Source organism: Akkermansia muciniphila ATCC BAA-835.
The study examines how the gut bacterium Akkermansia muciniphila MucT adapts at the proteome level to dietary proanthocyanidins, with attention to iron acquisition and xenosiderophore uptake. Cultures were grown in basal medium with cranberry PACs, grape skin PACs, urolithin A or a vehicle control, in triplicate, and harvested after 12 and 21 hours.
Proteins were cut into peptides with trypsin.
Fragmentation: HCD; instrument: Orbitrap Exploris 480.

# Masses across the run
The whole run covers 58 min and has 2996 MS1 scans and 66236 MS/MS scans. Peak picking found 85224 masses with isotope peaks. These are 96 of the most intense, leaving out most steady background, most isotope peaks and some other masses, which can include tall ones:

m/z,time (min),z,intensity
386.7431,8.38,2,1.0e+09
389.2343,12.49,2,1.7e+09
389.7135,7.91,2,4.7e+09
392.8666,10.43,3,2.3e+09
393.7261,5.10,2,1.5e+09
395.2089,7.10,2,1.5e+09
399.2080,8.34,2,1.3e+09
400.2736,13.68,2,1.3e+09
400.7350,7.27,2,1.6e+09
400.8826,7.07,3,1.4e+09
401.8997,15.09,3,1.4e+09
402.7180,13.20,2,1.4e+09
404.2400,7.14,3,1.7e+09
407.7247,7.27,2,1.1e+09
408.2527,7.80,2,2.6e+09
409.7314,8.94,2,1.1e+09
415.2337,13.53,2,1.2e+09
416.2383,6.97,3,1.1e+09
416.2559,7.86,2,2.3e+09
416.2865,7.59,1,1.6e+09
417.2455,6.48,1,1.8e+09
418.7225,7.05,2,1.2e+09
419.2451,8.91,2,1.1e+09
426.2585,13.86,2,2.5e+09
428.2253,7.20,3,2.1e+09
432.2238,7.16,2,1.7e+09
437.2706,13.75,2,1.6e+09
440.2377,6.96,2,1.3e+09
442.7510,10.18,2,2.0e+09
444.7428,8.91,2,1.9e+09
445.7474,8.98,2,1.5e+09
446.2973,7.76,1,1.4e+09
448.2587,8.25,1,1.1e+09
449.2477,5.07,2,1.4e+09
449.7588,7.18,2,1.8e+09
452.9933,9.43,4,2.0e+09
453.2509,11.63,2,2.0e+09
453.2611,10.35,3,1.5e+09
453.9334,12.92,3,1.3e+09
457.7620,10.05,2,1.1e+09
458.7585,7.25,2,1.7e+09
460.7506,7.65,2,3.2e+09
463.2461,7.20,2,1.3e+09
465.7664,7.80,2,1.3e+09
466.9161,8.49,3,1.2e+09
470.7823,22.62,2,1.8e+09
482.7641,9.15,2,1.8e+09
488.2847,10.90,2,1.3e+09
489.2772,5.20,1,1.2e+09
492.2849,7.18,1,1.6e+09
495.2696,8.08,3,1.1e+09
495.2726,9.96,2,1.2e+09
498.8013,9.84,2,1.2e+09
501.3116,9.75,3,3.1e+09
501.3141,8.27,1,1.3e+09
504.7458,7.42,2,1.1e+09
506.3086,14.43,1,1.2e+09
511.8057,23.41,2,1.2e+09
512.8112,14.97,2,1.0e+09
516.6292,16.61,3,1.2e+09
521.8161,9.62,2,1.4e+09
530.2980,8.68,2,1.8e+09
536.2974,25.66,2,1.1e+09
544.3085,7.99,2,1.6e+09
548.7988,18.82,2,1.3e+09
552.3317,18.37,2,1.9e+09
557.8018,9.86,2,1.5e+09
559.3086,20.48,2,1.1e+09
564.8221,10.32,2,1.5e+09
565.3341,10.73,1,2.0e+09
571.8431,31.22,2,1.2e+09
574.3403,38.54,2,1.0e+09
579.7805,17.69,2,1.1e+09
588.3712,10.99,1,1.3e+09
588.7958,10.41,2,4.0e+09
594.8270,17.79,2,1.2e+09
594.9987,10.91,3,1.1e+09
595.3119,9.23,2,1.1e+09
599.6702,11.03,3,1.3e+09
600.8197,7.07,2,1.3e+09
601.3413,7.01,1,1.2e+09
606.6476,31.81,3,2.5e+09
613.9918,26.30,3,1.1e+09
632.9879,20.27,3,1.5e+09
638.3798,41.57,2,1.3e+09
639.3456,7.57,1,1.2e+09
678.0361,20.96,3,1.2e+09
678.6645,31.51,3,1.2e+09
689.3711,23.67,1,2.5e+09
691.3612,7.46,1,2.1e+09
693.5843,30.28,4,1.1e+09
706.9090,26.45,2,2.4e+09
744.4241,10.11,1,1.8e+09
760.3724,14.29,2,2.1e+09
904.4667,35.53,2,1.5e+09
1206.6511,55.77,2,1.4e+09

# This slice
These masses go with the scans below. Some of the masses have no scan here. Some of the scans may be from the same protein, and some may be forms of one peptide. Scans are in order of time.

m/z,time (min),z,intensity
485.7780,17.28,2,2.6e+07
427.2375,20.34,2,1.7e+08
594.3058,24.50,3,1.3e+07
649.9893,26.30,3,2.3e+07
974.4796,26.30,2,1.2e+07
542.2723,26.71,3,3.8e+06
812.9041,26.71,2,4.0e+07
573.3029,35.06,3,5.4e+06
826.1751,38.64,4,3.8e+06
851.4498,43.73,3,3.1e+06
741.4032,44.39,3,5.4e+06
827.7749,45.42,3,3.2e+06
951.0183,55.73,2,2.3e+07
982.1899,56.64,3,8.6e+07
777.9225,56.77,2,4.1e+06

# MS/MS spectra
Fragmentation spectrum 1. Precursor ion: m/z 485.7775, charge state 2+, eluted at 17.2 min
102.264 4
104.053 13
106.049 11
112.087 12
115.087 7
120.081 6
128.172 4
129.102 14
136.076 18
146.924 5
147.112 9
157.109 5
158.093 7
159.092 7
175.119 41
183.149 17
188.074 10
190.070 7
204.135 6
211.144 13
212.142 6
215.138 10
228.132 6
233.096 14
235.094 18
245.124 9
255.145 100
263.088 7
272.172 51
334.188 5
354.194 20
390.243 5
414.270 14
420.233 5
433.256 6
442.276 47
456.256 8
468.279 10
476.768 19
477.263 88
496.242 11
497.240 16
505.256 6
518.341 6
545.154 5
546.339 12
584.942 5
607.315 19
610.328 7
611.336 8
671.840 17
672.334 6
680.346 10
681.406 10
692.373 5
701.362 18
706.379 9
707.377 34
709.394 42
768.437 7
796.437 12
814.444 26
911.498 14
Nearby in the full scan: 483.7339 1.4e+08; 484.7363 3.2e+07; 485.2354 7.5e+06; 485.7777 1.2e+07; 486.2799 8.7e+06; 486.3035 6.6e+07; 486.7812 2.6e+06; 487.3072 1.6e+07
Candidate sequences:
- RLYLYSR (0.99)
Protein: Tetratricopeptide repeat protein (Amuc_0965, B2UQR2)
Labelled peaks:
ion	m/z
immonium R-NH3	112.087
immonium Y	136.076
y1-H2O	157.109
y1-NH3	158.093
y1	175.119
y2-NH3	245.124
b3	433.256
p-H2O^2	476.768
p-NH3^2	477.263
b4	546.339
b5-NH3	692.373
y5	701.362
a6	768.437
b6	796.437
y6	814.444

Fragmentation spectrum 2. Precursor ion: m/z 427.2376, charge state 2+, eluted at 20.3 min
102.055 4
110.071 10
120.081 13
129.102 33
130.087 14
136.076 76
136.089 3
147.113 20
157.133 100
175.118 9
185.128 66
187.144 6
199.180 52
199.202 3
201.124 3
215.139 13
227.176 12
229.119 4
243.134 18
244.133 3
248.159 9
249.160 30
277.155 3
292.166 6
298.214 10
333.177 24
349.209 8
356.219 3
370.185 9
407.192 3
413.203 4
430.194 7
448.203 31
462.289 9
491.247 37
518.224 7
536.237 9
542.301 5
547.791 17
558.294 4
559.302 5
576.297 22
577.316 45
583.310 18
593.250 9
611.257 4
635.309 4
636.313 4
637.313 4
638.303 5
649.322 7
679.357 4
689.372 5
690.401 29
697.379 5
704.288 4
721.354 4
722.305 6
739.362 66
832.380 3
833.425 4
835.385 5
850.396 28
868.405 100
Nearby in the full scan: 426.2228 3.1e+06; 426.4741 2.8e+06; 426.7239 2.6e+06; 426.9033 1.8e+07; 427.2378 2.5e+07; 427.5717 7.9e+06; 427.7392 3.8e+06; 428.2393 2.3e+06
Candidate sequences:
- YLDLTTK (0.99)
Protein: Tetratricopeptide repeat protein (Amuc_0965, B2UQR2)
Labelled peaks:
ion	m/z
y1-H2O	129.102
y1-NH3	130.087
immonium Y	136.076
y1	147.113
y2	248.159
a2	249.160
b2	277.155
y3	349.209
y4	462.289
y5-H2O	559.302
y5	577.316
y6	690.401
Apparently also in the isolation window: IALIEYKDGEK, 3+, precursor 426.90. Ions: b2 185.128, b3 298.214, y3 333.177, y4 448.203, y5 576.297, y6 739.362, y7 868.405

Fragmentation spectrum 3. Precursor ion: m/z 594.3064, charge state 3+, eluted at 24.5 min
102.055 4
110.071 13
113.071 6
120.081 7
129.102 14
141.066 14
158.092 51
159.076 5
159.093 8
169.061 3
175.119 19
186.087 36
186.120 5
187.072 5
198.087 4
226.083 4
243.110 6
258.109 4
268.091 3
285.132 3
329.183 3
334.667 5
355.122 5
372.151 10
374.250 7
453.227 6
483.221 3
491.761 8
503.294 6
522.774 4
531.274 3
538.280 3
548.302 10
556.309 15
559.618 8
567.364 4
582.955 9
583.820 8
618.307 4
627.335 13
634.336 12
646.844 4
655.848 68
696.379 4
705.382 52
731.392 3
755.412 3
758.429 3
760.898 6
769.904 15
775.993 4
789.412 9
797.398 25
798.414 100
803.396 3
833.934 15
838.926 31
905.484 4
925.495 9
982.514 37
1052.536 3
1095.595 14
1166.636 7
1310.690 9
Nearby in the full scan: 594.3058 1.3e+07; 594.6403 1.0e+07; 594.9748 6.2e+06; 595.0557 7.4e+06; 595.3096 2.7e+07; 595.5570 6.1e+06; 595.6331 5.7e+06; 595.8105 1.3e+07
Candidate sequences:
- NAGEVGSALGKYMEAKR (0.99)
Protein: Tetratricopeptide repeat protein (Amuc_0965, B2UQR2)
Labelled peaks:
ion	m/z
immonium E	102.055
internal SA-H2O	141.066
a2	158.092
internal SA	159.076
b2-NH3	169.061
y1	175.119
b2	186.087
internal GE	187.072
b3-NH3	226.083
b3	243.110
internal AGE	258.109
internal EAK	329.183
b4-NH3	355.122
b4	372.151
y3	374.250
y8^2	491.761
y4	503.294
y9^2	548.302
y10^2	583.820
y11^2	627.335
y5	634.336
y12-H2O^2	646.844
y12^2	655.848
y13-H2O^2	696.379
y13^2	705.382
y14-H2O^2	760.898
y14^2	769.904
y15-H2O^2	789.412
y6	797.398
y15^2	798.414
y16^2	833.934
y7	925.495
y8	982.514
y9	1095.595
y10	1166.636
y12	1310.690
Apparently also in the isolation window: AVFHYIPLHSSPAGMR, 3+, precursor 594.98. Ions: y5 531.274, b5 618.307, b6 731.392, y10 1052.536

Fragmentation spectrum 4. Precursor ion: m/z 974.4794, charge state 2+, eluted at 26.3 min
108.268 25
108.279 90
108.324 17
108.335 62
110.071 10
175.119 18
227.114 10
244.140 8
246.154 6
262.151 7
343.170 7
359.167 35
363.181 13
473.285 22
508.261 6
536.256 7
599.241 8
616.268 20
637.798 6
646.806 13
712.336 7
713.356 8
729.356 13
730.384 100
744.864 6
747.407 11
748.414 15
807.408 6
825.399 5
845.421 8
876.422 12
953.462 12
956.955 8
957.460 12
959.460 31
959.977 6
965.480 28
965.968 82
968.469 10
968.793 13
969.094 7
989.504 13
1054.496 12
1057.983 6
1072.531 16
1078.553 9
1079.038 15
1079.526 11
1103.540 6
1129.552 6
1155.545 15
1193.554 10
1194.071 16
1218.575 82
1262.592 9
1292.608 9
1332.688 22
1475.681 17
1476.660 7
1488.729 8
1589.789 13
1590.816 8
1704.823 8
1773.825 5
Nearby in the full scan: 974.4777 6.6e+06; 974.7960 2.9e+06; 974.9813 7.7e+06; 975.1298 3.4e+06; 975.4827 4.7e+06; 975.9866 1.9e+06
Candidate sequences:
- SRDQELFINDQELNAR (0.99)
Protein: Tetratricopeptide repeat protein (Amuc_0965, B2UQR2)
Labelled peaks:
ion	m/z
y1	175.119
b2-NH3	227.114
b2	244.140
y2	246.154
y3-NH3	343.170
b3	359.167
y4	473.285
b5-NH3	599.241
b5	616.268
b6-NH3	712.336
y6-NH3	713.356
b6	729.356
y6	730.384
y7	845.421
b7	876.422
y8	959.460
p-H2O^2	965.480
p-NH3^2	965.968
b8	989.504
y9	1072.531
b9	1103.540
b10	1218.575
y11	1332.688
b12	1475.681
y13	1589.789
y14	1704.823
b15	1773.825

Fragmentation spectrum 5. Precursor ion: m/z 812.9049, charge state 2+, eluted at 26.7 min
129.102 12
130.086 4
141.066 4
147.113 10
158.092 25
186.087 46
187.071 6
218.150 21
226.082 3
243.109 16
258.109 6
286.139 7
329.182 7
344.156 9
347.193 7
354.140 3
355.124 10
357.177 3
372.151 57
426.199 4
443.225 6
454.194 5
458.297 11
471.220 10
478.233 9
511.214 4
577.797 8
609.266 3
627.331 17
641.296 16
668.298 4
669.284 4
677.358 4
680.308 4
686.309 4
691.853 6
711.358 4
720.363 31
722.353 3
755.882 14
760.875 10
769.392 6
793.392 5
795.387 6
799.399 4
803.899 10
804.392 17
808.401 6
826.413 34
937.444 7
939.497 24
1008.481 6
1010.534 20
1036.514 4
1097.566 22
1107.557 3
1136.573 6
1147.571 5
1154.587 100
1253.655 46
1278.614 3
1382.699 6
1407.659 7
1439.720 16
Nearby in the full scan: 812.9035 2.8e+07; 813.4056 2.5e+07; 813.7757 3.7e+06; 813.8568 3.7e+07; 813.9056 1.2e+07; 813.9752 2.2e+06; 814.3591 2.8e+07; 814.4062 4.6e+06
Against scan 3, this peptide measures about 156.10 Da lighter. Shared peaks include scan 3's b2, b3 and b4. Shifted by that mass: scan 3's y3 to 218.150 (y2 here), y4 to 347.193 (y3 here), y5 to 478.233 (y4 here), y6 to 641.296 (y5 here), y7 to 769.392 (y6 here).
Candidate sequences:
- NAGEVGSALGKYMEAK (0.99)
Protein: Tetratricopeptide repeat protein (Amuc_0965, B2UQR2)
Labelled peaks:
ion	m/z
y1-H2O	129.102
y1-NH3	130.086
y1	147.113
a2	158.092
b2	186.087
internal GE	187.071
y2	218.150
b3-NH3	226.082
b3	243.109
internal AGE	258.109
internal GEV	286.139
y3-H2O	329.182
a4	344.156
y3	347.193
b4-H2O	354.140
b4-NH3	355.124
internal AGEV	357.177
b4	372.151
a5	443.225
b5-NH3	454.194
b5	471.220
y4	478.233
b6-NH3	511.214
y11^2	577.797
y12^2	627.331
y5	641.296
b8-H2O	668.298
b8-NH3	669.284
b8	686.309
y13^2	691.853
y14-H2O^2	711.358
y14^2	720.363
y15^2	755.882
y6	769.392
b9	799.399
p-H2O^2	803.899
p-NH3^2	804.392
y7-H2O	808.401
y7	826.413
y8	939.497
y9	1010.534
y10	1097.566
y11-H2O	1136.573
b12	1147.571
y11	1154.587
y12	1253.655
b13	1278.614
y13	1382.699
b14	1407.659
y14	1439.720

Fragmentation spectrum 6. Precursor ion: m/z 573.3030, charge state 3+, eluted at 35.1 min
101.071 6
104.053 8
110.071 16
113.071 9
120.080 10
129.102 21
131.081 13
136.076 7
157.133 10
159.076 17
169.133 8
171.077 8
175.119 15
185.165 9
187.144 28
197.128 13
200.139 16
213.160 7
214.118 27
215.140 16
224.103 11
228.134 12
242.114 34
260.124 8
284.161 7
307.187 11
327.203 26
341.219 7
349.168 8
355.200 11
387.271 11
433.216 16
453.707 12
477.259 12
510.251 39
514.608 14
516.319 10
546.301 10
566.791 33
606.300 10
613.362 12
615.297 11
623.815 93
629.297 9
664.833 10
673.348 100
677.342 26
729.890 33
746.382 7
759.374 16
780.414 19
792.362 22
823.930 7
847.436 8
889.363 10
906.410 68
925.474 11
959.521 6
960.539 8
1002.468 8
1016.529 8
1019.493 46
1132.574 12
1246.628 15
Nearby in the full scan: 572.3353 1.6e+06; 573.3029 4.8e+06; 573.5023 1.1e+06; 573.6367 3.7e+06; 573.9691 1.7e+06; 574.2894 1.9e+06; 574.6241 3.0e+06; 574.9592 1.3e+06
Candidate sequences:
- ASTLVNLLNDAEKC[+71.0371]R (0.90)
Protein: Tetratricopeptide repeat protein (Amuc_0965, B2UQR2)
Labelled peaks:
ion	m/z
a2	131.081
b2	159.076
y1	175.119
internal LV-CO	185.165
internal TL-CO	187.144
internal TL-H2O	197.128
internal NL-CO	200.139
internal LV	213.160
internal VN	214.118
internal TL	215.140
internal NL	228.134
b3-H2O	242.114
b3	260.124
internal LVN	327.203
internal NLL	341.219
y2	349.168
b4-H2O	355.200
y7^2	453.707
y3	477.259
y8^2	510.251
y9^2	566.791
y4	606.300
y10-NH3^2	615.297
y10^2	623.815
y11-NH3^2	664.833
y11^2	673.348
y5	677.342
y12^2	729.890
y13^2	780.414
y6	792.362
y14^2	823.930
y7	906.410
y8-NH3	1002.468
y8	1019.493
y9	1132.574
y10	1246.628

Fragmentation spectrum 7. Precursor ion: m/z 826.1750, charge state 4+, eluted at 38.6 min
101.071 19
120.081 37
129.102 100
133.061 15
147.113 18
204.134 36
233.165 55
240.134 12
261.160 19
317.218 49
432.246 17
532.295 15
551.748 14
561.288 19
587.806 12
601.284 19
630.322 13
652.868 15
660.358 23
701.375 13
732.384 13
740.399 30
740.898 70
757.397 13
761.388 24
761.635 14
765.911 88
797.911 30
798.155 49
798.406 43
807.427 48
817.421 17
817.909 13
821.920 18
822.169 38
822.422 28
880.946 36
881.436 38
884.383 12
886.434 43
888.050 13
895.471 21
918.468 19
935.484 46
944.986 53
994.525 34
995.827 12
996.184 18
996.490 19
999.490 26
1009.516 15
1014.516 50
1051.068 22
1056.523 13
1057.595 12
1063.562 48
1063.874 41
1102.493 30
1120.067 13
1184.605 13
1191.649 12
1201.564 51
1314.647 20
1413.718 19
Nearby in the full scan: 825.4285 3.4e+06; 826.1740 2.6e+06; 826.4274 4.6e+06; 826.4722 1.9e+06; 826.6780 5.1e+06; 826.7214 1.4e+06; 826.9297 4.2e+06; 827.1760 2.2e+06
Candidate sequences:
- IFDNQHEFAVLVKDDPELQKQFVEDLGK (0.99)
Protein: Tetratricopeptide repeat protein (Amuc_0965, B2UQR2)
Labelled peaks:
ion	m/z
immonium Q	101.071
immonium F	120.081
y1-H2O	129.102
y1	147.113
y2	204.134
a2	233.165
b2	261.160
y3	317.218
y4	432.246
y9^2	532.295
b9^2	551.748
y5	561.288
y10-NH3^2	587.806
b10^2	601.284
y16^3	630.322
y11^2	652.868
y6	660.358
y25^4	732.384
y13-NH3^2	757.397
y13^2	765.911
y7	807.427
p-NH3^4	821.920
p-NH3^4 isotope	822.169
p-NH3^4 2nd isotope	822.422
y15^2	880.946
b22^3	881.436
b7	884.383
b15^2	886.434
y23^3	895.471
y8-NH3	918.468
y8	935.484
y16^2	944.986
y17^2	994.525
b25^3	995.827
b17^2	999.490
y26^3	1014.516
y18^2	1051.068
y9	1063.562
b9	1102.493
b19^2	1120.067
y10	1191.649
b10	1201.564
b11	1314.647
b12	1413.718

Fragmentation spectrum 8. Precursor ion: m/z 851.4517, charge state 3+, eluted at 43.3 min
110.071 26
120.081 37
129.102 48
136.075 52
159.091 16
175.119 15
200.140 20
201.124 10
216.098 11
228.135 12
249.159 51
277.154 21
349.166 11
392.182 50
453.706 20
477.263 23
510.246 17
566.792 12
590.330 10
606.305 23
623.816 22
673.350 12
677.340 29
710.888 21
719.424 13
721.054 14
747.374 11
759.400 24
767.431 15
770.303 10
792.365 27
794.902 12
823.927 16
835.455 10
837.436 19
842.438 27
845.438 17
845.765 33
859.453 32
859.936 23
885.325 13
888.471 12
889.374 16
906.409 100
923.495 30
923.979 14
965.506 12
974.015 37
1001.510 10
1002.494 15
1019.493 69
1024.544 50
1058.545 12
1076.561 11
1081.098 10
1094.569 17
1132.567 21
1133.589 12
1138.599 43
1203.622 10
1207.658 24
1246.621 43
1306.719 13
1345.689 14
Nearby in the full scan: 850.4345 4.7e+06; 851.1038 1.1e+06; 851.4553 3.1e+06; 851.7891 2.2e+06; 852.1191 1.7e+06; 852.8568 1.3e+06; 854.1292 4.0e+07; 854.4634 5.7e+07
Relative to scan 6, the neutral mass is about 834.45 Da heavier. The peaks in common include scan 6's y8, y8^2, y9, y9^2, y10, y10^2, y11^2 and y14^2. Moved by the same mass: scan 6's b3 to 1094.569 (b10 here).
Candidate sequences:
- YLDLTTKASTLVNLLNDAEKC[+71.0371]R (0.90)
Protein: Tetratricopeptide repeat protein (Amuc_0965, B2UQR2)
Labelled peaks:
ion	m/z
immonium Y	136.075
y1	175.119
internal KA	200.140
internal NL	228.135
a2	249.159
b2	277.154
y2	349.166
b3	392.182
y7^2	453.706
y3	477.263
y8^2	510.246
y9^2	566.792
b5	606.305
y10^2	623.816
y11^2	673.350
y5	677.340
b13^2	710.888
y19^3	721.054
y20^3	759.400
b14^2	767.431
y6	792.365
y14^2	823.927
b7	835.455
p-H2O^3	845.438
p-NH3^3	845.765
y15^2	859.453
b8-H2O	888.471
y7-NH3	889.374
y7	906.409
y16^2	923.495
b18-NH3^2	965.506
b18^2	974.015
y8	1019.493
y18^2	1024.544
b10-H2O	1076.561
y19^2	1081.098
b10	1094.569
y9	1132.567
y20^2	1138.599
b11	1207.658
y10	1246.621
b12	1306.719
y11	1345.689

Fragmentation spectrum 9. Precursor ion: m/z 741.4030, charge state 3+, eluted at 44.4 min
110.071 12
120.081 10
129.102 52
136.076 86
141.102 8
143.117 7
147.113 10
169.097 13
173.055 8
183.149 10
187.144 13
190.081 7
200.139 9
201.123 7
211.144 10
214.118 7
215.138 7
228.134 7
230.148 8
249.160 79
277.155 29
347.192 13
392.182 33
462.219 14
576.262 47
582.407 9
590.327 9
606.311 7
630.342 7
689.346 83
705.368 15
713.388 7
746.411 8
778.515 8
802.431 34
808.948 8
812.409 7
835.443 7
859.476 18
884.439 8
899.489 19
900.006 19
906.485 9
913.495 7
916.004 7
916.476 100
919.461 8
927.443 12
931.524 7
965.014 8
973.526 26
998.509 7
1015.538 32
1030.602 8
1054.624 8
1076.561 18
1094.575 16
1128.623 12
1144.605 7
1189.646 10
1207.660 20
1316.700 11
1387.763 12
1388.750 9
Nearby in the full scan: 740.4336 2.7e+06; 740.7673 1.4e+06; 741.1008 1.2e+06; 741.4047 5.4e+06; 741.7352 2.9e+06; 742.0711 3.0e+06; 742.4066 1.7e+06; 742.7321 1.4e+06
Compared with scan 8, the neutral mass is about 330.15 Da lighter. The peaks in common include that scan's b2, b3, b5, b7, b10 and b11. Moved by the same mass: that scan's y3 to 147.113 (y1 here), y5 to 347.192 (y3 here), y6 to 462.219 (y4 here), y7 to 576.262 (y5 here), y8 to 689.346 (y6 here).
Candidate sequences:
- YLDLTTKASTLVNLLNDAEK (0.99)
Protein: Tetratricopeptide repeat protein (Amuc_0965, B2UQR2)
Labelled peaks:
ion	m/z
y1-H2O	129.102
immonium Y	136.076
y1	147.113
internal LT-CO	187.144
internal KA	200.139
internal VN	214.118
internal LT	215.138
internal NL	228.134
internal TK	230.148
a2	249.160
b2	277.155
y3	347.192
b3	392.182
y4	462.219
y5	576.262
b5	606.311
y6	689.346
y7	802.431
y15^2	808.948
b7	835.443
y16^2	859.476
b8	906.485
y17^2	916.004
y8	916.476
b18-H2O^2	965.014
y18^2	973.526
y9-NH3	998.509
y9	1015.538
b10-H2O	1076.561
b10	1094.575
y10	1128.623
b11-H2O	1189.646
b11	1207.660
y12	1316.700

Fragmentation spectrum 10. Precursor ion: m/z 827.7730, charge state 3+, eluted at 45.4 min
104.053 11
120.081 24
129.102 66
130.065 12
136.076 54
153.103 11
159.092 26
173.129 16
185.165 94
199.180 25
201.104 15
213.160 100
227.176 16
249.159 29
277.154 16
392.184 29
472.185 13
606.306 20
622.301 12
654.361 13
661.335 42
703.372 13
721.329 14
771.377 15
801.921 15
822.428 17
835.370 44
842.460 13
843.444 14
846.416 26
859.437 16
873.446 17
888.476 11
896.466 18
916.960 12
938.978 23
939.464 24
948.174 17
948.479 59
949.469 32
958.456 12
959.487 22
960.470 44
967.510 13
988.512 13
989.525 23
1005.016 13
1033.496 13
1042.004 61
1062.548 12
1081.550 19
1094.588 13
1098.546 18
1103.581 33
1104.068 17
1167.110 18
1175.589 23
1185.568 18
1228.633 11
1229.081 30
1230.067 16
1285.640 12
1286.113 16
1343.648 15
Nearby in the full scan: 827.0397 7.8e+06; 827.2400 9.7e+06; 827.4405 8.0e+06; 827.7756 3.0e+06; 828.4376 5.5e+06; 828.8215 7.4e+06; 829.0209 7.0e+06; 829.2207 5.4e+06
Compared with scan 8, the neutral mass is about 71.04 Da lighter. Recurring here: scan 8's b2, b3, b5 and b10. Shifted by that mass: scan 8's y6 to 721.329, y7 to 835.370, y10 to 1175.589.
Candidate sequences:
- YLDLTTKASTLVNLLNDAEKCR (0.90)
Protein: Tetratricopeptide repeat protein (Amuc_0965, B2UQR2)
Labelled peaks:
ion	m/z
immonium Y	136.076
a2	249.159
b2	277.154
b3	392.184
b5	606.306
y6	721.329
y7	835.370
b8-H2O	888.476
b10	1094.588
y10	1175.589

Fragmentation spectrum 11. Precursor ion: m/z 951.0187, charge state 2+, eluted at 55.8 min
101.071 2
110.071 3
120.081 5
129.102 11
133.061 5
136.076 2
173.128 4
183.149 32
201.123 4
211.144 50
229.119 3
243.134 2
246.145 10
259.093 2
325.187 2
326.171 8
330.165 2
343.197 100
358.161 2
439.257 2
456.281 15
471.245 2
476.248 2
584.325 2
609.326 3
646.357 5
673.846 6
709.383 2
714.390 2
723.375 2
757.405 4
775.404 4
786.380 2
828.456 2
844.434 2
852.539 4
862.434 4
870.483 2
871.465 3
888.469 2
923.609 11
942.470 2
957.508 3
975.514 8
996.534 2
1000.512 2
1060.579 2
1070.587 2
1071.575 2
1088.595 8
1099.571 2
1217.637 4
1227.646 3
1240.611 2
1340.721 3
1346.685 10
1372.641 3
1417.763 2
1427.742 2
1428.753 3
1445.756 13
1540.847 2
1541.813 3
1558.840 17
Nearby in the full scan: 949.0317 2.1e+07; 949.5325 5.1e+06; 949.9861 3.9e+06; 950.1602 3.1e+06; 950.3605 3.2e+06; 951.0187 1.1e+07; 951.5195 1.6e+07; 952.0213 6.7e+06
Candidate sequences:
- FAKEGIESLLEEVLPLN (0.99)
Protein: Tetratricopeptide repeat protein (Amuc_0965, B2UQR2)
Labelled peaks:
ion	m/z
immonium F	120.081
y1	133.061
internal SL-CO	173.128
internal LP-CO	183.149
internal SL	201.123
internal LP	211.144
y2-NH3	229.119
internal IE	243.134
y2	246.145
internal EE	259.093
y3-H2O	325.187
y3-NH3	326.171
internal IES	330.165
y3	343.197
internal EEV	358.161
y4-NH3	439.257
y4	456.281
internal LEEV	471.245
b4	476.248
b11^2	609.326
b6	646.357
b12^2	673.846
b13^2	723.375
b7	775.404
b15^2	828.456
b8-H2O	844.434
b8	862.434
b9-H2O	957.508
b9	975.514
b10-H2O	1070.587
b10-NH3	1071.575
b10	1088.595
b11	1217.637
b12	1346.685
a13	1417.763
b13-H2O	1427.742
b13-H2O isotope	1428.753
b13	1445.756
b14-H2O	1540.847
b14-NH3	1541.813
b14	1558.840

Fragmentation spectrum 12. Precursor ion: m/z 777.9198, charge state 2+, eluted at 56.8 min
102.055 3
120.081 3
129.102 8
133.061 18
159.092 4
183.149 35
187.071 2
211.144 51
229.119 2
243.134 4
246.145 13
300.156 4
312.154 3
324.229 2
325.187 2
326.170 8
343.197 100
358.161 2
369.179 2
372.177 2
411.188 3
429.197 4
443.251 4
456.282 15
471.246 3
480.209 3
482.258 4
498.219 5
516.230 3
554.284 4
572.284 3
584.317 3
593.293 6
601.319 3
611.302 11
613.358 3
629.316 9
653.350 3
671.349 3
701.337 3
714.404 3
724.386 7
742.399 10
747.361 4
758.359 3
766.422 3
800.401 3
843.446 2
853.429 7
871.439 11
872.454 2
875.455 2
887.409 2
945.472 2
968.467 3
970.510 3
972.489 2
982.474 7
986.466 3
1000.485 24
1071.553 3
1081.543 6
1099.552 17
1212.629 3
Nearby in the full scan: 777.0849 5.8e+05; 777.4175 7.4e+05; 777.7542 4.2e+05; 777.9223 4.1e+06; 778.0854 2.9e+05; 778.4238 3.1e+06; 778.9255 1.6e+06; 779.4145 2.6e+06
Relative to scan 11, the neutral mass is about 346.20 Da lighter. The peaks in common include scan 11's y1, y2, y3 and y4. Moved by the same mass: scan 11's b6 to 300.156 (b3 here), b7 to 429.197 (b4 here), b8 to 516.230 (b5 here), b9 to 629.316 (b6 here), b10 to 742.399 (b7 here).
Candidate sequences:
- EGIESLLEEVLPLN (0.99)
Protein: Tetratricopeptide repeat protein (Amuc_0965, B2UQR2)
Labelled peaks:
ion	m/z
a1	102.055
y1	133.061
internal LP-CO	183.149
b2	187.071
internal LP	211.144
y2-NH3	229.119
internal IE	243.134
y2	246.145
b3	300.156
internal LPL	324.229
y3-H2O	325.187
y3-NH3	326.170
y3	343.197
internal EEV	358.161
internal LEE	372.177
b4-H2O	411.188
b4	429.197
internal IESL	443.251
y4	456.282
internal LEEV	471.246
b5-H2O	498.219
b5	516.230
a6	601.319
b6-H2O	611.302
b6	629.316
a7	714.404
b7-H2O	724.386
b7	742.399
a8	843.446
b8-H2O	853.429
b8	871.439
a9	972.489
b9-H2O	982.474
b9	1000.485
a10	1071.553
b10-H2O	1081.543
b10	1099.552
b11	1212.629

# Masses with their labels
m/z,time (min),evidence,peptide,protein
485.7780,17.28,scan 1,RLYLYSR,Tetratricopeptide repeat protein (B2UQR2)
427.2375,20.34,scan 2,YLDLTTK,Tetratricopeptide repeat protein (B2UQR2)
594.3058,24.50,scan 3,NAGEVGSALGKYMEAKR,Tetratricopeptide repeat protein (B2UQR2)
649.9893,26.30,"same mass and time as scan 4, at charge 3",SRDQELFINDQELNAR,Tetratricopeptide repeat protein (B2UQR2)
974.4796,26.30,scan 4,SRDQELFINDQELNAR,Tetratricopeptide repeat protein (B2UQR2)
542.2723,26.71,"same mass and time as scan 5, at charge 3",NAGEVGSALGKYMEAK,Tetratricopeptide repeat protein (B2UQR2)
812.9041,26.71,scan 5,NAGEVGSALGKYMEAK,Tetratricopeptide repeat protein (B2UQR2)
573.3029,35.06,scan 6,ASTLVNLLNDAEKC[+71.0371]R,Tetratricopeptide repeat protein (B2UQR2)
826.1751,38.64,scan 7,IFDNQHEFAVLVKDDPELQKQFVEDLGK,Tetratricopeptide repeat protein (B2UQR2)
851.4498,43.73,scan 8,YLDLTTKASTLVNLLNDAEKC[+71.0371]R,Tetratricopeptide repeat protein (B2UQR2)
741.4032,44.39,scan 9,YLDLTTKASTLVNLLNDAEK,Tetratricopeptide repeat protein (B2UQR2)
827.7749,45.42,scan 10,YLDLTTKASTLVNLLNDAEKCR,Tetratricopeptide repeat protein (B2UQR2)
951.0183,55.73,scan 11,FAKEGIESLLEEVLPLN,Tetratricopeptide repeat protein (B2UQR2)
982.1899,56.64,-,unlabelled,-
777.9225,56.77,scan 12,EGIESLLEEVLPLN,Tetratricopeptide repeat protein (B2UQR2)

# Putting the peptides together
- Scans 1, 2, 3, 4, 5, 6, 7, 8, 9, 10, 11 and 12: 11 peptides of Tetratricopeptide repeat protein (Amuc_0965, B2UQR2). These scans cover residues 488-515 and 547-624 of its 624 residues.